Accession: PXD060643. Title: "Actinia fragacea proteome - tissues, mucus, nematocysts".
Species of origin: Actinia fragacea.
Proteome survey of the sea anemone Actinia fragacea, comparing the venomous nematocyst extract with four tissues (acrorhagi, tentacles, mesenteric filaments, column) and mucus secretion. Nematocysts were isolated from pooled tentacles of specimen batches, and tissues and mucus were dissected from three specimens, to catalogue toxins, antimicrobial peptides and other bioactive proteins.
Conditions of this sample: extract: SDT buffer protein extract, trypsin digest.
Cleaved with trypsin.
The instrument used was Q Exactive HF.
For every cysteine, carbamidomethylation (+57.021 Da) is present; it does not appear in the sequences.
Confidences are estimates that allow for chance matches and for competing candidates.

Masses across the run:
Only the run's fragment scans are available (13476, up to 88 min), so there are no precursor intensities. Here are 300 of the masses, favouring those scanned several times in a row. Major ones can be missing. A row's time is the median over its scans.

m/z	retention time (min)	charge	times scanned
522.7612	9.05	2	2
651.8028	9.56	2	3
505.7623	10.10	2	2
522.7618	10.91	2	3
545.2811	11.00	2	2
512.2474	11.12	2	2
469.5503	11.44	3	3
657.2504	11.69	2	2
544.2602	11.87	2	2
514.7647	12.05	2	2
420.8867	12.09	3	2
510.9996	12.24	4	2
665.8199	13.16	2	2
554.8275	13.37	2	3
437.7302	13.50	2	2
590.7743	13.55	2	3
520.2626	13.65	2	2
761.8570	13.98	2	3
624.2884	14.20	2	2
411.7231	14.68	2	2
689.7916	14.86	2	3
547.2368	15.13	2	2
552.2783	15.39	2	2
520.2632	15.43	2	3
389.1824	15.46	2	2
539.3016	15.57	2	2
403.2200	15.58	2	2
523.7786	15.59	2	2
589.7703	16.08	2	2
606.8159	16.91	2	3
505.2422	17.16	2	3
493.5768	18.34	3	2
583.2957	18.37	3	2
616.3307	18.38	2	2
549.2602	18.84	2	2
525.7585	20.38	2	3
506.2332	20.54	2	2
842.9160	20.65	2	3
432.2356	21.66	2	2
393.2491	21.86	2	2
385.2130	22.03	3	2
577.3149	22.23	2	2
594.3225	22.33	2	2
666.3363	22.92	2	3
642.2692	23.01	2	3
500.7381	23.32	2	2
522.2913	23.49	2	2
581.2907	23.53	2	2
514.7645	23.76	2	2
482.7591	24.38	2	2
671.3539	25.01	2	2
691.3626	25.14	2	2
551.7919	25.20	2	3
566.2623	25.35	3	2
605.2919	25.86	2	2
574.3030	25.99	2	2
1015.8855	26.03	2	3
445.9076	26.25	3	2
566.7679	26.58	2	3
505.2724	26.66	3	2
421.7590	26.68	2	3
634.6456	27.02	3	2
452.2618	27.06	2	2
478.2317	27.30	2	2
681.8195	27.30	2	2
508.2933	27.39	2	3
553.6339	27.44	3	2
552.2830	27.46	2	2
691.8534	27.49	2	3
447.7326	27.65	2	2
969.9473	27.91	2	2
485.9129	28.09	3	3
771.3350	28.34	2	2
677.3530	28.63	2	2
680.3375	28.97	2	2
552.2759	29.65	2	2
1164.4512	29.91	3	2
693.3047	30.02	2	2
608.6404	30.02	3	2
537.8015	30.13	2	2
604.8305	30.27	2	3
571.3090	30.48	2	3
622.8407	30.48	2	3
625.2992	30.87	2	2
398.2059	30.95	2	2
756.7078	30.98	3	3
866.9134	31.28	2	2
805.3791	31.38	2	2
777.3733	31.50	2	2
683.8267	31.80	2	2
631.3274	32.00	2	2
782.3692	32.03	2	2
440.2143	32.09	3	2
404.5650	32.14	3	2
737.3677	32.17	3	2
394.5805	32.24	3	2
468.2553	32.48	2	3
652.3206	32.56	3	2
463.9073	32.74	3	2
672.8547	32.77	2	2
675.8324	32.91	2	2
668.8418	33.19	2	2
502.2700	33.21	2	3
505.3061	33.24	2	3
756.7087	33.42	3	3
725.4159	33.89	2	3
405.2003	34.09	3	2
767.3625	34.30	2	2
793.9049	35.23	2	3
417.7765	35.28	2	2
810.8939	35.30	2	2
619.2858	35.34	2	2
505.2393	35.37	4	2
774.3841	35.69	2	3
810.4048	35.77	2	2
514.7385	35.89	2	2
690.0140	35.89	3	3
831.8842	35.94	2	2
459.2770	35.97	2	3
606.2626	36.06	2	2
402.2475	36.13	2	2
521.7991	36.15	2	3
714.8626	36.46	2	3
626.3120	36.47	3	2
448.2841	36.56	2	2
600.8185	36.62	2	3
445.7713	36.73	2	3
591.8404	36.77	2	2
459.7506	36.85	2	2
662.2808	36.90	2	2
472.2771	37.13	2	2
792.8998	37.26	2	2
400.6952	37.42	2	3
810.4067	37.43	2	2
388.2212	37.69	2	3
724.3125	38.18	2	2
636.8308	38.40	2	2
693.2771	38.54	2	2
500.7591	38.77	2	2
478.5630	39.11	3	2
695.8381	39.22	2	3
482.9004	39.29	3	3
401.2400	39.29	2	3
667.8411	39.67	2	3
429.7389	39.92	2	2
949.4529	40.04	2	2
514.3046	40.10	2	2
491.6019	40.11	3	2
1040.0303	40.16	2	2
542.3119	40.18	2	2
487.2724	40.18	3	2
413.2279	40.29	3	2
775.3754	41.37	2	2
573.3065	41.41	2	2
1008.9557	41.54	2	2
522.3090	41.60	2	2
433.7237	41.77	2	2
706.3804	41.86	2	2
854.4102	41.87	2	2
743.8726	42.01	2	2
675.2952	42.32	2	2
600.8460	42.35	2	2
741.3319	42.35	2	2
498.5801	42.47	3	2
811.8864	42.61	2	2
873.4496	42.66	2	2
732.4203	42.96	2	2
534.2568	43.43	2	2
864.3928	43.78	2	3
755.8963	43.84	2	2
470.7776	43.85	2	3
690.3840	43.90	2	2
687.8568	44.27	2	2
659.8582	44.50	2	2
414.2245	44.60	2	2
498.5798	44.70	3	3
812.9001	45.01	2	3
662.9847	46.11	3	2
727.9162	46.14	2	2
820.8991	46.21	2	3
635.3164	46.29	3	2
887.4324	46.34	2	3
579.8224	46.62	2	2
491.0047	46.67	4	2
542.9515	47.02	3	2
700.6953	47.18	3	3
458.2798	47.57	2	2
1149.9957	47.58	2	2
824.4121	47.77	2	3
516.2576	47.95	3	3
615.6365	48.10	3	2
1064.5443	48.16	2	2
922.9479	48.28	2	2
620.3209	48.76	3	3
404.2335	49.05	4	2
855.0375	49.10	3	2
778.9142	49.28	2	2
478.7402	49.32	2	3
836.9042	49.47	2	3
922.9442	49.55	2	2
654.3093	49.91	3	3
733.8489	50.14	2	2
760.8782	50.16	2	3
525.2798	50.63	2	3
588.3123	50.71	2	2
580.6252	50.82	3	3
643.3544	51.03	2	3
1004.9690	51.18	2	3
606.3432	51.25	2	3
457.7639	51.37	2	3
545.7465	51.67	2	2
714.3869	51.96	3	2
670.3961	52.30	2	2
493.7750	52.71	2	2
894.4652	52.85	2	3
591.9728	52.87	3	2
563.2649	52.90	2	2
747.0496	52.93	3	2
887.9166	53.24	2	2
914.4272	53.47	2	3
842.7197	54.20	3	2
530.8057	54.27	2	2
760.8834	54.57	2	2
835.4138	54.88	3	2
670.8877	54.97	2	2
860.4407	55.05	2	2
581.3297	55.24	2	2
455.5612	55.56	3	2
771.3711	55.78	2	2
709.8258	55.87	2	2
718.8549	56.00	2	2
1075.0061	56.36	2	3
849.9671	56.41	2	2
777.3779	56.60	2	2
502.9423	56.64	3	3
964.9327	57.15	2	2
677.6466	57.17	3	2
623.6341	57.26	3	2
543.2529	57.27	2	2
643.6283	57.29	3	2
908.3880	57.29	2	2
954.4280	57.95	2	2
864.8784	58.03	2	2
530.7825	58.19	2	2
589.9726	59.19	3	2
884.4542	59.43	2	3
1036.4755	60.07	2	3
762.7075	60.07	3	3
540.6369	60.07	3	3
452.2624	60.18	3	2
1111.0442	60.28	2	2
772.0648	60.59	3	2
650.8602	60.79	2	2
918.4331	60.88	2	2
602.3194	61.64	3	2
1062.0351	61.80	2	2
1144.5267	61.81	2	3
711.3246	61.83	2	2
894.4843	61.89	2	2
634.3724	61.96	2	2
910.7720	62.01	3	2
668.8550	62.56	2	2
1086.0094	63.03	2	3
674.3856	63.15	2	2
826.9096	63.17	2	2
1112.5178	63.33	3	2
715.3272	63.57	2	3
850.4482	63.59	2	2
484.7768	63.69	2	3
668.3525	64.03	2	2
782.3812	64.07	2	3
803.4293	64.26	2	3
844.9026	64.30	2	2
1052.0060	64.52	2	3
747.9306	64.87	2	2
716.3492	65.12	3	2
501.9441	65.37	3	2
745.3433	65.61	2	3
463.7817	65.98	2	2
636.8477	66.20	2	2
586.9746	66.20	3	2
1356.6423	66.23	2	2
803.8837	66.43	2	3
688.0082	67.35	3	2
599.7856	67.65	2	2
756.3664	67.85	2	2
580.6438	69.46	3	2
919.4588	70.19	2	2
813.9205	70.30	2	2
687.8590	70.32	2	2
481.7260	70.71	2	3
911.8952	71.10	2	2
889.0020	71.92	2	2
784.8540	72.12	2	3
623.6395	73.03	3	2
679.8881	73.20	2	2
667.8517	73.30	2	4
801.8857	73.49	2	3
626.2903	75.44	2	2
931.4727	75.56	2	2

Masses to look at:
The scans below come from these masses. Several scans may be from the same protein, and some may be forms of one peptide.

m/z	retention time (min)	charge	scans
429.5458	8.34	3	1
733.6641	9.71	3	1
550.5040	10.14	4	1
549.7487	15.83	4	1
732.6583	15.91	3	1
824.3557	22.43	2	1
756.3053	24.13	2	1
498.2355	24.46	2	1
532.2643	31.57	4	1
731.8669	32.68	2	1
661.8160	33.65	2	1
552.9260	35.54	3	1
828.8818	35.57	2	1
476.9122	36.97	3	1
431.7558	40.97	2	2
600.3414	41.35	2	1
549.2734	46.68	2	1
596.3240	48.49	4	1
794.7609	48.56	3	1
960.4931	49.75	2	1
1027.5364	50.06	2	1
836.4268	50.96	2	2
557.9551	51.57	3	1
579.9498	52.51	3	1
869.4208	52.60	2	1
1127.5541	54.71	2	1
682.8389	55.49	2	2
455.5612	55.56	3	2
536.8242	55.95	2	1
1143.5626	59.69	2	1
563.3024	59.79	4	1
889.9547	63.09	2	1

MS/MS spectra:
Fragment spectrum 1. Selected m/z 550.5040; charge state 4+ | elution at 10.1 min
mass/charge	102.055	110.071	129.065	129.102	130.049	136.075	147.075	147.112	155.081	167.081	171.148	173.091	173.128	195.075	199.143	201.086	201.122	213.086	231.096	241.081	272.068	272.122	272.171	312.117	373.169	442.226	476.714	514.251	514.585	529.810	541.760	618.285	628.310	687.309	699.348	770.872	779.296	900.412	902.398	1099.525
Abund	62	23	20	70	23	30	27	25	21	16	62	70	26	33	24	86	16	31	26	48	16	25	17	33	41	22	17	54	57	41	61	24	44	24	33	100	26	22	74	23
Interpretation: EEAEAEPSKEPEKEDKPEQ
Certainty: 60%
Other candidates: something unlisted - 40%
Peak annotations: y1+ = 147.08; y3+ = 373.17; y9+ = 1099.53; y13++ = 770.87; y13+++ = 514.25; y1-H2O+ = 129.07; y1-NH3+ = 130.05; b2-H2O+ = 241.08; b3-H2O+ = 312.12; a1+ = 102.06; a2+ = 231.10; AEA internal = 272.12; EPSK internal = 442.23; y13+++ 13C = 514.59

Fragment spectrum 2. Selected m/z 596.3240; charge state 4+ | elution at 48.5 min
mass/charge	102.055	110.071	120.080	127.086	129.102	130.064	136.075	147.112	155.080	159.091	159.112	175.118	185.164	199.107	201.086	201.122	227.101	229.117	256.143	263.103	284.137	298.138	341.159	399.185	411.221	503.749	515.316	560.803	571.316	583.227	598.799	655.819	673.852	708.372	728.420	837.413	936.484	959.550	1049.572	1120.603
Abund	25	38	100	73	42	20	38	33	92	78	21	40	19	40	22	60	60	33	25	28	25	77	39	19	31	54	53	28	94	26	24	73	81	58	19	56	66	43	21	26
Interpretation: VILHQHPPCNNIPSFLPASLK
Certainty: 90%
Peak annotations: y1+ = 147.11; y5+ = 515.32; y9+ = 959.55; b6+ = 728.42; b10++ = 598.80; b11++ = 655.82; y1-H2O+ = 129.10; y4-NH3++ = 201.12; a2+ = 185.16; PPCNN internal = 583.23; immonium H = 110.07; immonium F = 120.08

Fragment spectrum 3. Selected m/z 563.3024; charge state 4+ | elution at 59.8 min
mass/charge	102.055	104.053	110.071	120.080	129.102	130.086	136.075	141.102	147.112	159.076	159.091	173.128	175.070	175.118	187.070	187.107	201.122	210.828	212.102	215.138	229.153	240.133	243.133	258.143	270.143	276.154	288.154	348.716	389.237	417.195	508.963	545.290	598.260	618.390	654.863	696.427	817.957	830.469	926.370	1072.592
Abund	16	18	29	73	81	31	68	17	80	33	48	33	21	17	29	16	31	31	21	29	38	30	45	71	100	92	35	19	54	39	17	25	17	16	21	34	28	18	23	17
Interpretation: DAVSGWGAVVHVIEPDKITTR
Certainty: 90%
Peak annotations: y1+ = 175.12; y5+ = 618.39; y7+ = 830.47; y9+ = 1072.59; y11++ = 654.86; y15++ = 817.96; b2+ = 187.07; b6-H2O+ = 598.26; a2+ = 159.08; a3+ = 258.14; immonium E = 102.06; immonium H = 110.07; immonium W = 159.09

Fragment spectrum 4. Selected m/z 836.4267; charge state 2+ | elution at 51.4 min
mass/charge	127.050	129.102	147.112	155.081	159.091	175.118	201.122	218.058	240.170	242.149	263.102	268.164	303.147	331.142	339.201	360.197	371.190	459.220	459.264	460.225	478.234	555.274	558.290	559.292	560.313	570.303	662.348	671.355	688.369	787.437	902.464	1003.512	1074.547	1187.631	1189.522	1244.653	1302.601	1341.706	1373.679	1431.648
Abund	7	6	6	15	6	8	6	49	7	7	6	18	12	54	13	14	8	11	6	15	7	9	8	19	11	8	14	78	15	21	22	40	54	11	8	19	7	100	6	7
Interpretation: CGLPGLATDVQTVANR
Certainty: 99%
Peak annotations: y1+ = 175.12; y3+ = 360.20; y4+ = 459.26; y5+ = 560.31; y6+ = 688.37; y7+ = 787.44; y8+ = 902.46; y9+ = 1003.51; y10+ = 1074.55; y11+ = 1187.63; y12+ = 1244.65; y13+ = 1341.71; y13++ = 671.36; b2+ = 218.06; b3+ = 331.14; y13-H2O++ = 662.35; a3+ = 303.15; PG internal = 155.08; TV internal = 201.12; GLA internal = 242.15; GLP internal = 268.16; PGLA internal = 339.20; PGLATD internal = 555.27

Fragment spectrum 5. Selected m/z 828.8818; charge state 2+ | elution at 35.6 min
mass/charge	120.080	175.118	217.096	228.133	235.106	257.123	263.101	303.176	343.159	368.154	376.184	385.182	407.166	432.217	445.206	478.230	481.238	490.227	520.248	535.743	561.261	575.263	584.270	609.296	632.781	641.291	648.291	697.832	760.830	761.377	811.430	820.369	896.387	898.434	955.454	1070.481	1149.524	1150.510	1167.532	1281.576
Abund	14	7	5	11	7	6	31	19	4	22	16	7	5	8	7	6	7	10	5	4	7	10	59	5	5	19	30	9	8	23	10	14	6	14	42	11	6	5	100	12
Interpretation: FDLNPDGHLSEEQR
Certainty: 99%
Peak annotations: y1+ = 175.12; y2+ = 303.18; y3+ = 432.22; y4+ = 561.26; y5+ = 648.29; y6+ = 761.38; y7+ = 898.43; y8+ = 955.45; y8++ = 478.23; y9+ = 1070.48; y9++ = 535.74; y10+ = 1167.53; y10++ = 584.27; y11+ = 1281.58; y11++ = 641.29; y12++ = 697.83; b2+ = 263.10; b3+ = 376.18; b4+ = 490.23; b8+ = 896.39; y10-H2O+ = 1149.52; y10-NH3+ = 1150.51; y10-H2O++ = 575.26; y11-NH3++ = 632.78; a2+ = 235.11; precursor-NH3++ = 820.37; LN internal = 228.13; DLN internal = 343.16; PDGH internal = 407.17; PDGHL internal = 520.25; immonium F = 120.08

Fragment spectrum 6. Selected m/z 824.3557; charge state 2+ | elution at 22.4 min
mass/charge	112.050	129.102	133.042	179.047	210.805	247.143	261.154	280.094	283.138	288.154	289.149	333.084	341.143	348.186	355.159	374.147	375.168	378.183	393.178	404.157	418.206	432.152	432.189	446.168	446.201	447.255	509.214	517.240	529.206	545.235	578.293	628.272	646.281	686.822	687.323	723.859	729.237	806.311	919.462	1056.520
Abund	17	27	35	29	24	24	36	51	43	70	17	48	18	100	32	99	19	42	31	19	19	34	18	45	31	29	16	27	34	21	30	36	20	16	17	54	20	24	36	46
Interpretation: CDGCVHGLCQISGGK
Certainty: 99%
Peak annotations: y3+ = 261.15; y4+ = 348.19; y9+ = 919.46; y10+ = 1056.52; y11++ = 578.29; y13++ = 686.82; b3+ = 333.08; b6+ = 729.24; y1-H2O+ = 129.10; a1+ = 133.04; DGCV internal = 432.15; y13++ 13C = 687.32

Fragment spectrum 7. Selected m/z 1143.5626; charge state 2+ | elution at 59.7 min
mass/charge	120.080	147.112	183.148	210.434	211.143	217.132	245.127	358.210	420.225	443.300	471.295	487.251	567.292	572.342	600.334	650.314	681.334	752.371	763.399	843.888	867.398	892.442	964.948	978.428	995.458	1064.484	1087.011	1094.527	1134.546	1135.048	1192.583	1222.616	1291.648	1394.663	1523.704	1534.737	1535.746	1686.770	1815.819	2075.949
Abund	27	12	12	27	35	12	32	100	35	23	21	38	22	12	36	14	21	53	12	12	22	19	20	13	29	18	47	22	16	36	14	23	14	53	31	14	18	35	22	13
Interpretation: LPFIEYEGDKVQDANFCIK
Certainty: 99%
Peak annotations: y1+ = 147.11; y3+ = 420.23; y4+ = 567.29; y5+ = 681.33; y6+ = 752.37; y7+ = 867.40; y8+ = 995.46; y9+ = 1094.53; y10+ = 1222.62; y12+ = 1394.66; y13+ = 1523.70; y14+ = 1686.77; y14++ = 843.89; y15+ = 1815.82; y16++ = 964.95; y17+ = 2075.95; y18++ = 1087.01; b2+ = 211.14; b3+ = 358.21; b4+ = 471.30; b5+ = 600.33; b6+ = 763.40; b7+ = 892.44; b9+ = 1064.48; b10+ = 1192.58; b11+ = 1291.65; b13+ = 1534.74; y8-NH3+ = 978.43; a2+ = 183.15; a4+ = 443.30; a5+ = 572.34; precursor-H2O++ = 1134.55; precursor-NH3++ = 1135.05; PF-CO internal = 217.13; PF internal = 245.13; PFIE internal = 487.25; PFIEY internal = 650.31; immonium F = 120.08; b13+ 13C = 1535.75

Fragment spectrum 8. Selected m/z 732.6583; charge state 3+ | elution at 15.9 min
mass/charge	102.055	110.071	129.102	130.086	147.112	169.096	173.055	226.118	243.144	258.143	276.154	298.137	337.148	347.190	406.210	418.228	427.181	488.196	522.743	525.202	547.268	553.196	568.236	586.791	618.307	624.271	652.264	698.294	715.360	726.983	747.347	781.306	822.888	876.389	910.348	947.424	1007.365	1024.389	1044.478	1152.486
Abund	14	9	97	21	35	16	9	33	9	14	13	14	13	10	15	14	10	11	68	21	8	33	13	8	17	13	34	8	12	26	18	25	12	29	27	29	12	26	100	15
Interpretation: GDENHVEENKPAEEAEAAEK
Certainty: 99%
Peak annotations: y1+ = 147.11; y2+ = 276.15; y3+ = 347.19; y4+ = 418.23; y5+ = 547.27; y6+ = 618.31; y7+ = 747.35; y8+ = 876.39; y9+ = 947.42; y10+ = 1044.48; y10++ = 522.74; y11++ = 586.79; b2+ = 173.06; b5+ = 553.20; b6+ = 652.26; b7+ = 781.31; b8+ = 910.35; b9+ = 1024.39; b10+ = 1152.49; y1-H2O+ = 129.10; y1-NH3+ = 130.09; y2-H2O+ = 258.14; b9-NH3+ = 1007.37; b10-NH3++ = 568.24; a5+ = 525.20; a6+ = 624.27; precursor-NH3+++ = 726.98; PA internal = 169.10; NK internal = 243.14; PAE internal = 298.14; PAEE internal = 427.18; immonium E = 102.06; immonium H = 110.07

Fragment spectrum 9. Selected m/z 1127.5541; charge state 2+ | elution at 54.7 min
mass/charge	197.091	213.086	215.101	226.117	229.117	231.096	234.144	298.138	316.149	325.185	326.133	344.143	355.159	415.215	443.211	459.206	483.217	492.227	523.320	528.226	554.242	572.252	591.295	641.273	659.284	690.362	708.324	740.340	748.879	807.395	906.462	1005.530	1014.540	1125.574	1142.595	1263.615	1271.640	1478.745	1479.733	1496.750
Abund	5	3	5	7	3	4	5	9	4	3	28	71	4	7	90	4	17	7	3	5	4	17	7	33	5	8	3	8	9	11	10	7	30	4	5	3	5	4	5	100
Interpretation: [+42.0106]-ATEVESVPQEQPQVVVEESK
Certainty: 99%
Peak annotations: y2+ = 234.14; y4+ = 492.23; y5+ = 591.30; y6+ = 690.36; y9+ = 1014.54; y10+ = 1142.60; y11+ = 1271.64; y13+ = 1496.75; y13++ = 748.88; b2+ = 215.10; b3+ = 344.14; b4+ = 443.21; b5+ = 572.25; b6+ = 659.28; y10-NH3+ = 1125.57; y13-H2O+ = 1478.75; y13-NH3+ = 1479.73; b2-H2O+ = 197.09; b3-H2O+ = 326.13; b5-H2O+ = 554.24; b6-H2O+ = 641.27; b7-H2O+ = 740.34; a3+ = 316.15; a4+ = 415.22; TE-H2O internal = 213.09; PQ internal = 226.12; EV internal = 229.12; TE internal = 231.10; VPQ internal = 325.19; PQE internal = 355.16; TEVE internal = 459.21; PQEQ internal = 483.22; PQVVV internal = 523.32; PQEQPQ internal = 708.32

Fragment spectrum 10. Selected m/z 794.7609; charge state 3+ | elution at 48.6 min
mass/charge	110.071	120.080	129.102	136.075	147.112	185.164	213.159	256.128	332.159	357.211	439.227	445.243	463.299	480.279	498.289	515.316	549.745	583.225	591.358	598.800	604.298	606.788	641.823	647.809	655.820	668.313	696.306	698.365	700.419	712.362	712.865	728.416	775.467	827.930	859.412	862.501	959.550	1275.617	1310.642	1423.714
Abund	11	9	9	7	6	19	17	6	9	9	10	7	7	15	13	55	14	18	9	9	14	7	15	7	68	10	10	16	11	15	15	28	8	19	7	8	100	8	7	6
The same neutral mass as scan 2, in a different charge state and at about the same time. Recurring here: scan 2's b6+, b10++, b11++, y1+, y5+ and y9+.
Interpretation: VILHQHPPCNNIPSFLPASLK
Certainty: 99%
Peak annotations: y1+ = 147.11; y5+ = 515.32; y7+ = 775.47; y8+ = 862.50; y9+ = 959.55; y9++ = 480.28; y15++ = 827.93; b2+ = 213.16; b4+ = 463.30; b5+ = 591.36; b6+ = 728.42; b10++ = 598.80; b11+ = 1310.64; b11++ = 655.82; b12+ = 1423.71; b12++ = 712.36; y1-H2O+ = 129.10; y5-NH3+ = 498.29; a2+ = 185.16; a6+ = 700.42; PAS internal = 256.13; PSF internal = 332.16; NNIP internal = 439.23; IPSF internal = 445.24; PPCNN internal = 583.23; PPCNNI internal = 696.31; immonium H = 110.07; immonium F = 120.08; b12++ 13C = 712.87

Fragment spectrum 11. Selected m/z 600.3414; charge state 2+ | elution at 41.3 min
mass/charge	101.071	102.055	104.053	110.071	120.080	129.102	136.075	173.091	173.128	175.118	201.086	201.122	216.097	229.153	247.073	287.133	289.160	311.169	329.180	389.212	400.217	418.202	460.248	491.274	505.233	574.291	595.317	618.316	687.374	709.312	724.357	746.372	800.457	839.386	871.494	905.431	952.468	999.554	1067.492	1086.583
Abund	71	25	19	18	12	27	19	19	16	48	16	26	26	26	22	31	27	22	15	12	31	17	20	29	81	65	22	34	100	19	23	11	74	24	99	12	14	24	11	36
Interpretation: ISQALLNAVDR
Certainty: 99%
Peak annotations: y1+ = 175.12; y3+ = 389.21; y4+ = 460.25; y5+ = 574.29; y6+ = 687.37; y7+ = 800.46; y8+ = 871.49; y9+ = 999.55; y10+ = 1086.58; b2+ = 201.12; b3+ = 329.18; b4+ = 400.22; y9-H2O++ = 491.27; b3-H2O+ = 311.17; a2+ = 173.13; SQ internal = 216.10; SQA internal = 287.13; immonium Q = 101.07

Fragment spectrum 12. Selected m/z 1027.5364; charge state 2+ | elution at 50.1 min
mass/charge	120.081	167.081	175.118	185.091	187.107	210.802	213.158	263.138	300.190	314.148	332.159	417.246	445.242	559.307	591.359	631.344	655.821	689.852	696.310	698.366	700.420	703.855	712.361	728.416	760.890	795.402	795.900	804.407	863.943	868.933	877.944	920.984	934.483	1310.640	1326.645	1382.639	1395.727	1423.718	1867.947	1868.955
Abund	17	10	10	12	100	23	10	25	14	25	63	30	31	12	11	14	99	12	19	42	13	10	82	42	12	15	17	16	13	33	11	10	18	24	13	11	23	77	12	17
Against scan 10, the neutral mass is about 328.20 Da lighter. The peaks in common include scan 10's b2+, b5+, b6+, b11+, b11++, b12+ and b12++. Moved by the same mass: scan 10's y5+ to 187.11 (y2+ here), y9+ to 631.34 (y6+ here).
Interpretation: VILHQHPPCNNIPSFLPA
Certainty: 99%
Peak annotations: y2+ = 187.11; y3+ = 300.19; y6+ = 631.34; y12+ = 1326.65; b2+ = 213.16; b5+ = 591.36; b6+ = 728.42; b11+ = 1310.64; b11++ = 655.82; b12+ = 1423.72; b12++ = 712.36; b13++ = 760.89; b14++ = 804.41; b15++ = 877.94; b16+ = 1867.95; b16++ = 934.48; b12-NH3++ = 703.86; b14-H2O++ = 795.40; b14-NH3++ = 795.90; b15-H2O++ = 868.93; a6+ = 700.42; a12+ = 1395.73; PS-H2O internal = 167.08; PS internal = 185.09; PSF-H2O internal = 314.15; PSF internal = 332.16; IPSF internal = 445.24; PPCNNI internal = 696.31; immonium F = 120.08; b16+ 13C = 1868.96

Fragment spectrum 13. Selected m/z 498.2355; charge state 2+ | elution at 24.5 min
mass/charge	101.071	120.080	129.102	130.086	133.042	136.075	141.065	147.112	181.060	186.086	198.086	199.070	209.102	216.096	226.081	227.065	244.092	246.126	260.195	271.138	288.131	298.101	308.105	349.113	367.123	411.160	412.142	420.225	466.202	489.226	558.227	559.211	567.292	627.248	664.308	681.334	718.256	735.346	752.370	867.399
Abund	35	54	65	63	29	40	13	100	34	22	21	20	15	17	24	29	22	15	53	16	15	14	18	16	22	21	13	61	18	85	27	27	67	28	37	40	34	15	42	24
Relative to scan 7, the neutral mass is about 1290.65 Da lighter. The peaks in common include scan 7's y1+, y3+, y4+, y5+, y6+ and y7+.
Interpretation: QDANFCIK
Certainty: 99%
Peak annotations: y1+ = 147.11; y2+ = 260.20; y3+ = 420.23; y4+ = 567.29; y5+ = 681.33; y6+ = 752.37; y7+ = 867.40; b2+ = 244.09; y1-H2O+ = 129.10; y1-NH3+ = 130.09; y5-NH3+ = 664.31; y6-NH3+ = 735.35; b2-H2O+ = 226.08; b2-NH3+ = 227.07; b3-NH3+ = 298.10; b4-H2O+ = 411.16; b4-NH3+ = 412.14; b5-H2O+ = 558.23; b5-NH3+ = 559.21; b6-H2O+ = 718.26; a1+ = 101.07; a2+ = 216.10; precursor-H2O++ = 489.23; AN internal = 186.09; FC internal = 308.11; immonium F = 120.08; immonium C(cam) = 133.04

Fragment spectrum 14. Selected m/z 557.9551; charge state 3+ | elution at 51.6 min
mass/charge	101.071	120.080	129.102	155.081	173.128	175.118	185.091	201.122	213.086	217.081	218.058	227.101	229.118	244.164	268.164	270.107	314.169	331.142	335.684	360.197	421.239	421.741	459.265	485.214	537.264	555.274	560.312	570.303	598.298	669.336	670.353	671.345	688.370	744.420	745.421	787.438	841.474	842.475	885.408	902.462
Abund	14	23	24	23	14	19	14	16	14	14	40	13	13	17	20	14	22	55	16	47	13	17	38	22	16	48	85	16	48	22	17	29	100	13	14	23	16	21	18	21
The same neutral mass as scan 4, in a different charge state and at about the same time. Recurring here: that scan's b3+, y1+, y3+, y4+, y5+, y6+, y7+ and y8+.
Interpretation: CGLPGLATDVQTVANR
Certainty: 99%
Peak annotations: y1+ = 175.12; y3+ = 360.20; y4+ = 459.27; y5+ = 560.31; y6+ = 688.37; y7+ = 787.44; y8+ = 902.46; b2+ = 218.06; b3+ = 331.14; b5+ = 485.21; b6+ = 598.30; b7+ = 669.34; b9+ = 885.41; y6-H2O+ = 670.35; y6-NH3+ = 671.35; y6-H2O++ = 335.68; a6+ = 570.30; PG internal = 155.08; TV-CO internal = 173.13; TV internal = 201.12; TD internal = 217.08; GLP internal = 268.16; PGLATD internal = 555.27; immonium Q = 101.07

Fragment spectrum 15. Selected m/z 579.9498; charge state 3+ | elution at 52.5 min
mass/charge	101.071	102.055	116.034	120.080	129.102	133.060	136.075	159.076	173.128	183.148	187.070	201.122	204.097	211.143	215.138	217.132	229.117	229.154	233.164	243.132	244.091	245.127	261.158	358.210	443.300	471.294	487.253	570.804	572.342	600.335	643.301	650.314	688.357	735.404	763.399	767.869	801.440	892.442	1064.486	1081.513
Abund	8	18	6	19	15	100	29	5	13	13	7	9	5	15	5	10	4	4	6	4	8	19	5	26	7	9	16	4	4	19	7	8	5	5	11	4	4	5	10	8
Relative to scan 7, this peptide measures about 548.28 Da lighter. Shared peaks include that scan's b2+, b3+, b4+, b5+, b6+, b7+ and b9+.
Interpretation: LPFIEYEGDKVQDAN
Certainty: 99%
Peak annotations: y1+ = 133.06; y2+ = 204.10; b2+ = 211.14; b3+ = 358.21; b4+ = 471.29; b5+ = 600.34; b6+ = 763.40; b7+ = 892.44; b9+ = 1064.49; b13++ = 767.87; y1-NH3+ = 116.03; y2-NH3+ = 187.07; a2+ = 183.15; a4+ = 443.30; a5+ = 572.34; a6+ = 735.40; IE-CO internal = 215.14; PF-CO internal = 217.13; FI-CO internal = 233.16; IE internal = 243.13; QD internal = 244.09; PF internal = 245.13; FI internal = 261.16; PFIE internal = 487.25; PFIEY internal = 650.31; immonium Q = 101.07; immonium E = 102.06; immonium F = 120.08; immonium Y = 136.08

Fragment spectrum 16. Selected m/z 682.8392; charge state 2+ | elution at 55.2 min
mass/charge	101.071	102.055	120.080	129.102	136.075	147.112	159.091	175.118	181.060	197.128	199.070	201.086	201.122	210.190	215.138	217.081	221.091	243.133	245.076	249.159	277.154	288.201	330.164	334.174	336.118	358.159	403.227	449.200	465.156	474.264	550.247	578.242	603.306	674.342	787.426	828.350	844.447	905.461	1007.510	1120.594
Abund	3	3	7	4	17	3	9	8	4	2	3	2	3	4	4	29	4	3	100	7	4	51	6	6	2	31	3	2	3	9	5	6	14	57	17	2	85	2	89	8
Interpretation: DEIYGIAEADLR
Certainty: 99%
Peak annotations: y1+ = 175.12; y2+ = 288.20; y3+ = 403.23; y4+ = 474.26; y5+ = 603.31; y6+ = 674.34; y7+ = 787.43; y8+ = 844.45; y9+ = 1007.51; y10+ = 1120.59; b2+ = 245.08; b3+ = 358.16; b5+ = 578.24; a2+ = 217.08; a3+ = 330.16; a5+ = 550.25; AE internal = 201.09; EI-CO internal = 215.14; YG internal = 221.09; EI internal = 243.13; IY-CO internal = 249.16; IY internal = 277.15; IYG internal = 334.17; immonium E = 102.06; immonium Y = 136.08

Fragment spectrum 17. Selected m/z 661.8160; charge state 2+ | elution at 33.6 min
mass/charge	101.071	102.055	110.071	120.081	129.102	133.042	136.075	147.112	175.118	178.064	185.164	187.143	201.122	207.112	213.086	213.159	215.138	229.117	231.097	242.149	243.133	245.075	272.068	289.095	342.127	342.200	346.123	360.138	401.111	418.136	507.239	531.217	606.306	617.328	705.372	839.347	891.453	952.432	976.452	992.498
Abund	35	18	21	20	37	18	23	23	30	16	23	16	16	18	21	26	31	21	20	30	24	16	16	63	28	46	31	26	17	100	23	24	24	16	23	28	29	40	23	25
Interpretation: DSQTWVVSSADK
Certainty: 90%
Peak annotations: y1+ = 147.11; y5+ = 507.24; y6+ = 606.31; y7+ = 705.37; y8+ = 891.45; y9+ = 992.50; y1-H2O+ = 129.10; immonium Q = 101.07

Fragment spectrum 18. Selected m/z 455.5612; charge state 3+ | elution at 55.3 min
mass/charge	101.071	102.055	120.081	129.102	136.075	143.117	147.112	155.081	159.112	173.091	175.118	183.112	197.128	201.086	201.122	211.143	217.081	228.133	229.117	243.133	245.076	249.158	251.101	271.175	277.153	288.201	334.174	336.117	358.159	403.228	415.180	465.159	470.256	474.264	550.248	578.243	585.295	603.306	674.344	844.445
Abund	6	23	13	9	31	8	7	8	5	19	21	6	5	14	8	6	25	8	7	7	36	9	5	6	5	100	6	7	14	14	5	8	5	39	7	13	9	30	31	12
Same neutral mass as scan 16, at another charge and at about the same time. Recurring here: that scan's b5+, y1+, y2+, y3+, y4+, y5+, y6+ and y8+.
Interpretation: DEIYGIAEADLR
Certainty: 99%
Peak annotations: y1+ = 175.12; y2+ = 288.20; y3+ = 403.23; y4+ = 474.26; y5+ = 603.31; y6+ = 674.34; y8+ = 844.45; b2+ = 245.08; b3+ = 358.16; b5+ = 578.24; y2-NH3+ = 271.18; y5-H2O+ = 585.30; a2+ = 217.08; a5+ = 550.25; AE-CO internal = 173.09; AE internal = 201.09; DL-CO internal = 201.12; DL internal = 229.12; EI internal = 243.13; IY-CO internal = 249.16; IY internal = 277.15; IYG internal = 334.17; immonium E = 102.06; immonium Y = 136.08

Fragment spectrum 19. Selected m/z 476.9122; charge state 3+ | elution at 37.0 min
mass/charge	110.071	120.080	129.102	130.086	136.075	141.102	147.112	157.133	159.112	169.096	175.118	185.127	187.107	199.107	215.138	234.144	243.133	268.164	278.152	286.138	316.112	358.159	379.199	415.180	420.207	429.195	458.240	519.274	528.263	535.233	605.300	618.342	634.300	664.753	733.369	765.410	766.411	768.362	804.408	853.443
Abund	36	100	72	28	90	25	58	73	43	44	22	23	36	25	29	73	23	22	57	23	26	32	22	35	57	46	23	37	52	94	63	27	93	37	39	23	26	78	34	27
Interpretation: IEDAVPAVVDGESK
Certainty: 99%
Peak annotations: y1+ = 147.11; y2+ = 234.14; y4+ = 420.21; y5+ = 535.23; y6+ = 634.30; y7+ = 733.37; y8+ = 804.41; b2+ = 243.13; b3+ = 358.16; b4+ = 429.20; b5+ = 528.26; y1-H2O+ = 129.10; y1-NH3+ = 130.09; a2+ = 215.14; AVP internal = 268.16; DAV internal = 286.14; EDA internal = 316.11; EDAV internal = 415.18

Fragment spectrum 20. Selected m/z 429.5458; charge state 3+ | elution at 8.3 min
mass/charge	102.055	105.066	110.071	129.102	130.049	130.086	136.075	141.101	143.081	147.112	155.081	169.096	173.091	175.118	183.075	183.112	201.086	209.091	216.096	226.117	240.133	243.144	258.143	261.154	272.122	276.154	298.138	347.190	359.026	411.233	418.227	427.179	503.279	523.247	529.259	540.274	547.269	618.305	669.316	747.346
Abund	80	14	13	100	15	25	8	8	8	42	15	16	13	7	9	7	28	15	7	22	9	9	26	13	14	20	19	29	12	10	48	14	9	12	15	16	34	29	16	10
Compared with scan 8, the neutral mass is about 909.34 Da lighter. Shared peaks include scan 8's y1+, y2+, y3+, y4+, y5+, y6+ and y7+. Shifted by that mass: that scan's b10+ to 243.14 (b2+ here).
Interpretation: NKPAEEAEAAEK
Certainty: 99%
Peak annotations: y1+ = 147.11; y2+ = 276.15; y3+ = 347.19; y4+ = 418.23; y5+ = 547.27; y6+ = 618.31; y7+ = 747.35; b2+ = 243.14; b4+ = 411.23; b5+ = 540.27; b6+ = 669.32; y1-H2O+ = 129.10; y1-NH3+ = 130.09; y2-H2O+ = 258.14; y5-H2O+ = 529.26; b2-NH3+ = 226.12; b5-NH3+ = 523.25; PA-CO internal = 141.10; AA internal = 143.08; PA internal = 169.10; AE-CO internal = 173.09; AE-H2O internal = 183.08; AE internal = 201.09; AEA internal = 272.12; PAE internal = 298.14; PAEE internal = 427.18; immonium E = 102.06

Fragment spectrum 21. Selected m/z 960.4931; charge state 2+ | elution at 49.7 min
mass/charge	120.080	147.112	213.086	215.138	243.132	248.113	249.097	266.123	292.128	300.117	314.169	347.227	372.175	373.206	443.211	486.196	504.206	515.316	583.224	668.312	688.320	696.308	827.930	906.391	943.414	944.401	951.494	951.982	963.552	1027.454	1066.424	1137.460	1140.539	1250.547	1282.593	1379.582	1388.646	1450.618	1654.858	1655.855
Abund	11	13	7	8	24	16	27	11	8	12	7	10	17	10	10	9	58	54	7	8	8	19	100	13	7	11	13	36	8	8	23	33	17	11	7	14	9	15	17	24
Against scan 10, this peptide measures about 462.29 Da lighter. The peaks in common include scan 10's y1+, y5+ and y15++. Moved by the same mass: that scan's b6+ to 266.12 (b2+ here).
Interpretation: QHPPCNNIPSFLPASLK
Certainty: 90%
Peak annotations: y1+ = 147.11; y3+ = 347.23; y5+ = 515.32; y15+ = 1654.86; y15++ = 827.93; b2+ = 266.12; b2-H2O+ = 248.11; b2-NH3+ = 249.10; b8-H2O+ = 943.41; b8-NH3+ = 944.40; precursor-NH3++ = 951.98; PPCNN internal = 583.22; PPCNNI internal = 696.31; immonium F = 120.08; y15+ 13C = 1655.86

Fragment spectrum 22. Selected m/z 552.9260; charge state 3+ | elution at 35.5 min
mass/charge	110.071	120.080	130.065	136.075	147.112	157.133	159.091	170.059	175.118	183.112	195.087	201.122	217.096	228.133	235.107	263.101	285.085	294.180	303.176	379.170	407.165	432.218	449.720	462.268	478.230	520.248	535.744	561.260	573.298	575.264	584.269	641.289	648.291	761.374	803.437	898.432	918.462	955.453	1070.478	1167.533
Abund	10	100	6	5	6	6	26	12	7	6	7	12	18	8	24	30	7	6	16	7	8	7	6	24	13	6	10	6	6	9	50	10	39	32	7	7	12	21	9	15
Same neutral mass as scan 5, in a different charge state and at about the same time. Shared peaks include that scan's y7+, y8+, y8++, y9+, y9++, y10+, y10++ and y11++.
Interpretation: FDLNPDGHLSEEQR
Certainty: 99%
Peak annotations: y1+ = 175.12; y2+ = 303.18; y3+ = 432.22; y4+ = 561.26; y5+ = 648.29; y6+ = 761.37; y7+ = 898.43; y7++ = 449.72; y8+ = 955.45; y8++ = 478.23; y9+ = 1070.48; y9++ = 535.74; y10+ = 1167.53; y10++ = 584.27; y11++ = 641.29; b2+ = 263.10; y10-H2O++ = 575.26; a2+ = 235.11; LS-H2O internal = 183.11; GH internal = 195.09; LS internal = 201.12; LN internal = 228.13; PDGH internal = 407.17; PDGHL internal = 520.25; immonium H = 110.07; immonium F = 120.08

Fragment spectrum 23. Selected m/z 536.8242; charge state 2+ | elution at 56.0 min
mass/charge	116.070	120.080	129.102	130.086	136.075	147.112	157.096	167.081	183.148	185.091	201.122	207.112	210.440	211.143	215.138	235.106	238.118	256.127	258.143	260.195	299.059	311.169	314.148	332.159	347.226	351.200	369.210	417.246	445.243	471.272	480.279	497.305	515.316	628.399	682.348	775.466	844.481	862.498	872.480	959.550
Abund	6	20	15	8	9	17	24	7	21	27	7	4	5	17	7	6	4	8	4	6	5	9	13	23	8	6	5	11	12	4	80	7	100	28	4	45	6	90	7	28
Relative to scan 21, the neutral mass is about 847.34 Da lighter. Shared peaks include scan 21's y1+, y3+ and y5+.
Interpretation: IPSFLPASLK
Certainty: 99%
Peak annotations: y1+ = 147.11; y2+ = 260.20; y3+ = 347.23; y5+ = 515.32; y6+ = 628.40; y7+ = 775.47; y8+ = 862.50; y9+ = 959.55; y9++ = 480.28; b2+ = 211.14; b4+ = 445.24; y1-H2O+ = 129.10; y1-NH3+ = 130.09; y5-H2O+ = 497.31; y8-H2O+ = 844.48; y9-H2O++ = 471.27; a2+ = 183.15; a4+ = 417.25; PS-CO internal = 157.10; PS-H2O internal = 167.08; PS internal = 185.09; SL internal = 201.12; SF-CO internal = 207.11; SF internal = 235.11; PAS-H2O internal = 238.12; PAS internal = 256.13; PSF-H2O internal = 314.15; PSF internal = 332.16; LPAS internal = 369.21; immonium F = 120.08

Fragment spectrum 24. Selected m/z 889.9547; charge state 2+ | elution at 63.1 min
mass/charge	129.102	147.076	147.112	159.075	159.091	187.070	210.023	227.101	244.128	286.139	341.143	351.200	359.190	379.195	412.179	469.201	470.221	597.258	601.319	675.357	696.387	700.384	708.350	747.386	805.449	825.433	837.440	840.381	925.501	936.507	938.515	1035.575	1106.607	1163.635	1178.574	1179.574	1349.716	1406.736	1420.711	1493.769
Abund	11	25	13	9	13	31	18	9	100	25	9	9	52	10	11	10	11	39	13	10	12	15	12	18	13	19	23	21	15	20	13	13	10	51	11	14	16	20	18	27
Relative to scan 3, the neutral mass is about 471.29 Da lighter. The peaks in common include scan 3's b2+. Moved by the same mass: scan 3's y7+ to 359.19 (y3+ here), y9+ to 601.32 (y5+ here).
Interpretation: DAVSGWGAVVHVIEPDK
Certainty: 99%
Peak annotations: y1+ = 147.11; y3+ = 359.19; y5+ = 601.32; y6+ = 700.38; y7+ = 837.44; y8+ = 936.51; y9+ = 1035.58; y10+ = 1106.61; y11+ = 1163.64; y12+ = 1349.72; y12++ = 675.36; y13+ = 1406.74; y14+ = 1493.77; y14++ = 747.39; b2+ = 187.07; b3+ = 286.14; b14+ = 1420.71; y1-H2O+ = 129.10; y2-H2O+ = 244.13; y4-H2O+ = 470.22; b5-H2O+ = 412.18; a2+ = 159.08; EP internal = 227.10; immonium W = 159.09

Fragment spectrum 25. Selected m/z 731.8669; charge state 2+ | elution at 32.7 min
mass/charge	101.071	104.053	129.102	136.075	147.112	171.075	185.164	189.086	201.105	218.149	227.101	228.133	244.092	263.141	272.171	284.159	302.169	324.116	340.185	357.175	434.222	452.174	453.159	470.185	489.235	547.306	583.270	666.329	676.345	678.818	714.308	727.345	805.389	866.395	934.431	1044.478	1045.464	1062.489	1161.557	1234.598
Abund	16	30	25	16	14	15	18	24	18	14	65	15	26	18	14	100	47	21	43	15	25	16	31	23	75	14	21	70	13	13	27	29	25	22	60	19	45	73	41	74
Interpretation: STLVQEEELSEAK
Certainty: 99%
Peak annotations: y1+ = 147.11; y2+ = 218.15; y4+ = 434.22; y5+ = 547.31; y6+ = 676.35; y7+ = 805.39; y8+ = 934.43; y9+ = 1062.49; y10+ = 1161.56; b2+ = 189.09; b3+ = 302.17; y1-H2O+ = 129.10; y9-H2O+ = 1044.48; y9-NH3+ = 1045.46; b2-H2O+ = 171.08; b3-H2O+ = 284.16; VQ internal = 228.13; VQE internal = 357.18; immonium Q = 101.07

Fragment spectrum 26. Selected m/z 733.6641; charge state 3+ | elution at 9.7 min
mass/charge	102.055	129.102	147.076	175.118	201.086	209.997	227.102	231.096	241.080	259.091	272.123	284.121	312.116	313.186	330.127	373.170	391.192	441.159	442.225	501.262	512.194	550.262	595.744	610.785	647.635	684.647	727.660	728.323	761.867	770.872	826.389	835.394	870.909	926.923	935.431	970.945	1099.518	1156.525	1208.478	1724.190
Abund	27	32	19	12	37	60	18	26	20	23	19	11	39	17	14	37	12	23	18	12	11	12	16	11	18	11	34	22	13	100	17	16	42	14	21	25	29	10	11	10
Interpretation: EEAEAEPSKEPEKEDKPEQ
Certainty: 90%
Peak annotations: y1+ = 147.08; y3+ = 373.17; y4+ = 501.26; y9+ = 1099.52; y9++ = 550.26; y13++ = 770.87; y14++ = 835.39; y15++ = 870.91; y16++ = 935.43; y17++ = 970.95; y17+++ = 647.64; b2+ = 259.09; b3+ = 330.13; y13-H2O++ = 761.87; y14-H2O++ = 826.39; y16-NH3++ = 926.92; b2-H2O+ = 241.08; b3-H2O+ = 312.12; b4-H2O+ = 441.16; b5-H2O+ = 512.19; a1+ = 102.06; a2+ = 231.10; precursor-H2O+++ = 727.66; EA internal = 201.09; EP internal = 227.10; AEA internal = 272.12; PSK internal = 313.19; EPSK internal = 442.23

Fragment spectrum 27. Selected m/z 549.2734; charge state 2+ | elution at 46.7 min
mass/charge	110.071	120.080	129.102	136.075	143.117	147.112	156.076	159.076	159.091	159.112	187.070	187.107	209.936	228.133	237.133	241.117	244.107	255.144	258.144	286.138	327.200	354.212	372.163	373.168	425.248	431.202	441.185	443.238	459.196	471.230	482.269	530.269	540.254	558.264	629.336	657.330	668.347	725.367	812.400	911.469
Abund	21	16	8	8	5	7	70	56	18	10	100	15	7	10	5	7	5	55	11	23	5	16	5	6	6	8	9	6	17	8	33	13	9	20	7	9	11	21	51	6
Against scan 24, this peptide measures about 681.36 Da lighter. Shared peaks include scan 24's b2+ and b3+. Moved by the same mass: scan 24's y7+ to 156.08 (y1+ here), y8+ to 255.14 (y2+ here), y9+ to 354.21 (y3+ here), y10+ to 425.25 (y4+ here), y11+ to 482.27 (y5+ here).
Interpretation: DAVSGWGAVVH
Certainty: 99%
Peak annotations: y1+ = 156.08; y2+ = 255.14; y3+ = 354.21; y4+ = 425.25; y5+ = 482.27; y6+ = 668.35; y7+ = 725.37; y8+ = 812.40; y9+ = 911.47; b2+ = 187.07; b3+ = 286.14; b4+ = 373.17; y2-H2O+ = 237.13; a2+ = 159.08; a3+ = 258.14; VS-CO internal = 159.11; VS internal = 187.11; GAV internal = 228.13; GW internal = 244.11; GAVV internal = 327.20; GWGA internal = 372.16; immonium H = 110.07; immonium W = 159.09

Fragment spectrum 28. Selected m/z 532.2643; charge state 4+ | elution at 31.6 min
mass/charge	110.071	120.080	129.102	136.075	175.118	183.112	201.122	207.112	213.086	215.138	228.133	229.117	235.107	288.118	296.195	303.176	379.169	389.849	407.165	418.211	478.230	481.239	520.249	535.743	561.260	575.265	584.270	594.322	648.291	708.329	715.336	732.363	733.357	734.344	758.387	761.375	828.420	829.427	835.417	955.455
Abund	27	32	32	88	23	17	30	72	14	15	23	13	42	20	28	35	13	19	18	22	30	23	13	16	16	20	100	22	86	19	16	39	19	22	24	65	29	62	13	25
Against scan 22, this peptide measures about 469.27 Da heavier. Recurring here: scan 22's y2+, y4+, y5+, y6+, y8+, y8++, y9++ and y10++. Shifted by that mass: scan 22's b2+ to 732.36 (b6+ here).
Interpretation: LNNKFDLNPDGHLSEEQR
Certainty: 99%
Peak annotations: y1+ = 175.12; y2+ = 303.18; y4+ = 561.26; y5+ = 648.29; y6+ = 761.38; y8+ = 955.46; y8++ = 478.23; y9++ = 535.74; y10++ = 584.27; y10+++ = 389.85; b2+ = 228.13; b6+ = 732.36; y10-H2O++ = 575.27; b6-NH3+ = 715.34; b7-NH3+ = 828.42; LS-H2O internal = 183.11; LS internal = 201.12; PD internal = 213.09; DL internal = 229.12; PDGH internal = 407.17; PDGHL internal = 520.25; immonium H = 110.07; immonium F = 120.08

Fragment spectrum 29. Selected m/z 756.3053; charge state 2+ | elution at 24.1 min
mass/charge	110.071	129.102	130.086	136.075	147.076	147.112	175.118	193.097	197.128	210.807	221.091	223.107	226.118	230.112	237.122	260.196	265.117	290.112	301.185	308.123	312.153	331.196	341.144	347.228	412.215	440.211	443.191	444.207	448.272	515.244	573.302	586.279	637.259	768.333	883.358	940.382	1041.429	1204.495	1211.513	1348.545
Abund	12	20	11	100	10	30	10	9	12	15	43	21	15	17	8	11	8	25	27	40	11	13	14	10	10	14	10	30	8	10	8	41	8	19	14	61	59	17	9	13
Interpretation: YGSYTGDCCTSIK
Certainty: 90%
Peak annotations: y1+ = 147.11; y2+ = 260.20; y3+ = 347.23; y4+ = 448.27; y6+ = 768.33; y7+ = 883.36; y8+ = 940.38; y9+ = 1041.43; y10+ = 1204.50; y12+ = 1348.55; b2+ = 221.09; b3+ = 308.12; y1-H2O+ = 129.10; y1-NH3+ = 130.09; y11-H2O++ = 637.26; b3-H2O+ = 290.11; a2+ = 193.10; YT-CO internal = 237.12; YT internal = 265.12; immonium Y = 136.08

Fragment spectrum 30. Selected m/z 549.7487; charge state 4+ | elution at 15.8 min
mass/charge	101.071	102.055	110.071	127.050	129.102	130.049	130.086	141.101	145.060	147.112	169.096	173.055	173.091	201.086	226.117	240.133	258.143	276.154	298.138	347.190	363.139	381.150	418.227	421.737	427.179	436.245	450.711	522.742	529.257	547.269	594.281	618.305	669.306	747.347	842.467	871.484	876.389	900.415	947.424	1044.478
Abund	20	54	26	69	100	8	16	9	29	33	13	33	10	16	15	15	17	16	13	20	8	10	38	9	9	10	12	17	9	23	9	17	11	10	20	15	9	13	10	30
Same neutral mass as scan 8, in a different charge state and at about the same time. Recurring here: scan 8's y4+, y5+, y6+, y7+, y8+, y9+, y10+ and y10++.
Interpretation: GDENHVEENKPAEEAEAAEK
Certainty: 99%
Peak annotations: y1+ = 147.11; y2+ = 276.15; y3+ = 347.19; y4+ = 418.23; y5+ = 547.27; y6+ = 618.31; y7+ = 747.35; y8+ = 876.39; y9+ = 947.42; y10+ = 1044.48; y10++ = 522.74; y16+++ = 594.28; b2+ = 173.06; y1-H2O+ = 129.10; y1-NH3+ = 130.09; y2-H2O+ = 258.14; y5-H2O+ = 529.26; a2+ = 145.06; PA-CO internal = 141.10; PA internal = 169.10; AE-CO internal = 173.09; AE internal = 201.09; PAE internal = 298.14; ENH-H2O internal = 363.14; ENH internal = 381.15; PAEE internal = 427.18; immonium E = 102.06; immonium H = 110.07

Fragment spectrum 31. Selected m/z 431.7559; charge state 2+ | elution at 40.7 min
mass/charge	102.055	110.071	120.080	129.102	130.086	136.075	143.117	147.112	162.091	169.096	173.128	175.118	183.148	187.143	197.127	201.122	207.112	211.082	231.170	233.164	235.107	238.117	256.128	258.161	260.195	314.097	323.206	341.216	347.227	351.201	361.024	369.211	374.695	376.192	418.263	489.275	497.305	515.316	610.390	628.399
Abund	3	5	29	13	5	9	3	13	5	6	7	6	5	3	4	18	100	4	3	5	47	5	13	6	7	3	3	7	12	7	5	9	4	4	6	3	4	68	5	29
Against scan 23, this peptide measures about 210.14 Da lighter. The peaks in common include that scan's y1+, y2+, y3+, y5+ and y6+. Shifted by that mass: scan 23's b4+ to 235.11 (b2+ here).
Interpretation: SFLPASLK
Certainty: 99%
Peak annotations: y1+ = 147.11; y2+ = 260.20; y3+ = 347.23; y4+ = 418.26; y5+ = 515.32; y5++ = 258.16; y6+ = 628.40; b2+ = 235.11; y1-H2O+ = 129.10; y1-NH3+ = 130.09; y4-NH3++ = 201.12; y5-H2O+ = 497.31; y6-H2O+ = 610.39; a2+ = 207.11; PA internal = 169.10; PAS-H2O internal = 238.12; PAS internal = 256.13; LPAS internal = 369.21; immonium F = 120.08

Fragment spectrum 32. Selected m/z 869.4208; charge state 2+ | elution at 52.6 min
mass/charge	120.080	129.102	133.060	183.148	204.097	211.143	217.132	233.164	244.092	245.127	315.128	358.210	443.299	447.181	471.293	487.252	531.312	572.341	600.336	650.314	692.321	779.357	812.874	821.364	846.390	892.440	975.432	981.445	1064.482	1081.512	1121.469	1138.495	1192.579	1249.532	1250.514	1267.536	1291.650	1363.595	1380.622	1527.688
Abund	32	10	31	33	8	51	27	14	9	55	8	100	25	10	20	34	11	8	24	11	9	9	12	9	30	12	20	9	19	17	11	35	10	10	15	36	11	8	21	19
The same neutral mass as scan 15, at another charge and at about the same time. Shared peaks include that scan's b2+, b3+, b4+, b5+, b7+, b9+, y1+ and y2+.
Interpretation: LPFIEYEGDKVQDAN
Certainty: 99%
Peak annotations: y1+ = 133.06; y2+ = 204.10; y4+ = 447.18; y8+ = 846.39; y9+ = 975.43; y10+ = 1138.50; y11+ = 1267.54; y12+ = 1380.62; y13+ = 1527.69; y14++ = 812.87; b2+ = 211.14; b3+ = 358.21; b4+ = 471.29; b5+ = 600.34; b7+ = 892.44; b9+ = 1064.48; b10+ = 1192.58; b11+ = 1291.65; y10-NH3+ = 1121.47; y11-H2O+ = 1249.53; y11-NH3+ = 1250.51; y12-NH3+ = 1363.60; a2+ = 183.15; a4+ = 443.30; a5+ = 572.34; PF-CO internal = 217.13; QD internal = 244.09; PF internal = 245.13; QDA internal = 315.13; PFIE internal = 487.25; PFIEY internal = 650.31; PFIEYE internal = 779.36; immonium F = 120.08

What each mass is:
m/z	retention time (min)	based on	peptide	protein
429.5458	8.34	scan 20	NKPAEEAEAAEK	Failed axon connections homolog (A0A6P8HM51)
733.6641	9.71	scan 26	EEAEAEPSKEPEKEDKPEQ	Failed axon connections homolog (A0A6P8HM51)
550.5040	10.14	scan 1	EEAEAEPSKEPEKEDKPEQ (uncertain)	Failed axon connections homolog (A0A6P8HM51), if the peptide is right
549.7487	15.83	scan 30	GDENHVEENKPAEEAEAAEK	Failed axon connections homolog (A0A6P8HM51)
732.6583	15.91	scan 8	GDENHVEENKPAEEAEAAEK	Failed axon connections homolog (A0A6P8HM51)
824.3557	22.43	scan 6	CDGCVHGLCQISGGK	Neurogenic locus notch homolog protein 1-like (A0A6P8IF13)
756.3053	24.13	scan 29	YGSYTGDCCTSIK	Neurogenic locus notch homolog protein 1-like (A0A6P8IF13)
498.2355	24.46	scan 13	QDANFCIK	Failed axon connections homolog (A0A6P8HM51)
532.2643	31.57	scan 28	LNNKFDLNPDGHLSEEQR	Failed axon connections homolog (A0A6P8HM51)
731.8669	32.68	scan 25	STLVQEEELSEAK	Epidermal growth factor receptor substrate 15-like 1 isoform X1 (A0A6P8J4M2)
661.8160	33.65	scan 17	DSQTWVVSSADK	Epidermal growth factor receptor substrate 15-like 1 isoform X1 (A0A6P8J4M2)
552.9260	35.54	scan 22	FDLNPDGHLSEEQR	Failed axon connections homolog (A0A6P8HM51)
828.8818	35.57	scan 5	FDLNPDGHLSEEQR	Failed axon connections homolog (A0A6P8HM51)
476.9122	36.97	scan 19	IEDAVPAVVDGESK	Failed axon connections homolog (A0A6P8HM51)
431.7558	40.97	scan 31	SFLPASLK	Failed axon connections homolog (A0A6P8HM51)
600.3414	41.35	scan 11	ISQALLNAVDR	Proteasome subunit beta (A0A6P8HVM2)
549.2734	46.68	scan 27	DAVSGWGAVVH	Proteasome subunit beta (A0A6P8HVM2)
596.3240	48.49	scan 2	VILHQHPPCNNIPSFLPASLK	Failed axon connections homolog (A0A6P8HM51)
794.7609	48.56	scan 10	VILHQHPPCNNIPSFLPASLK	Failed axon connections homolog (A0A6P8HM51)
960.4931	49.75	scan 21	QHPPCNNIPSFLPASLK	Failed axon connections homolog (A0A6P8HM51)
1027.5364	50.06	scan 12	VILHQHPPCNNIPSFLPA	Failed axon connections homolog (A0A6P8HM51)
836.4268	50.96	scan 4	CGLPGLATDVQTVANR	Proteasome subunit beta (A0A6P8HVM2)
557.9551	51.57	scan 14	CGLPGLATDVQTVANR	Proteasome subunit beta (A0A6P8HVM2)
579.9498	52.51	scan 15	LPFIEYEGDKVQDAN	Failed axon connections homolog (A0A6P8HM51)
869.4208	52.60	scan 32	LPFIEYEGDKVQDAN	Failed axon connections homolog (A0A6P8HM51)
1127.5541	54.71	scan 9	[+42.0106]-ATEVESVPQEQPQVVVEESK	Failed axon connections homolog (A0A6P8HM51)
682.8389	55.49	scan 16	DEIYGIAEADLR	Failed axon connections homolog (A0A6P8HM51)
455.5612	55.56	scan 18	DEIYGIAEADLR	Failed axon connections homolog (A0A6P8HM51)
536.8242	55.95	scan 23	IPSFLPASLK	Failed axon connections homolog (A0A6P8HM51)
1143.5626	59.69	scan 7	LPFIEYEGDKVQDANFCIK	Failed axon connections homolog (A0A6P8HM51)
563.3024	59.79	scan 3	DAVSGWGAVVHVIEPDKITTR	Proteasome subunit beta (A0A6P8HVM2)
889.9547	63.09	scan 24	DAVSGWGAVVHVIEPDK	Proteasome subunit beta (A0A6P8HVM2)

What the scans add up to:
- Scans 2, 5, 7, 8, 9, 10, 12, 13, 15, 16, 18, 19, 20, 21, 22, 23, 26, 28, 30, 31 and 32: 16 peptides of Failed axon connections homolog (LOC116292858, A0A6P8HM51, Actinia tenebrosa). These scans cover residues 2-55, 66-86, 113-131, 133-150, 218-229 and 384-402 of its 402 residues. Scan 1 may belong here too.
- Scans 3, 4, 11, 14, 24 and 27: 5 peptides of Proteasome subunit beta (LOC116295665, A0A6P8HVM2, Actinia tenebrosa). These scans cover residues 51-66 and 167-198 of its 205 residues.
- Scans 6 and 29: 2 peptides of Neurogenic locus notch homolog protein 1-like (LOC116300379, A0A6P8IF13, Actinia tenebrosa). These scans cover residues 59-71 and 283-297 of its 634 residues.
- Scans 17 and 25: 2 peptides of Epidermal growth factor receptor substrate 15-like 1 isoform X1 (LOC116308367, A0A6P8J4M2, Actinia tenebrosa). These scans cover residues 247-258 and 482-494 of its 796 residues.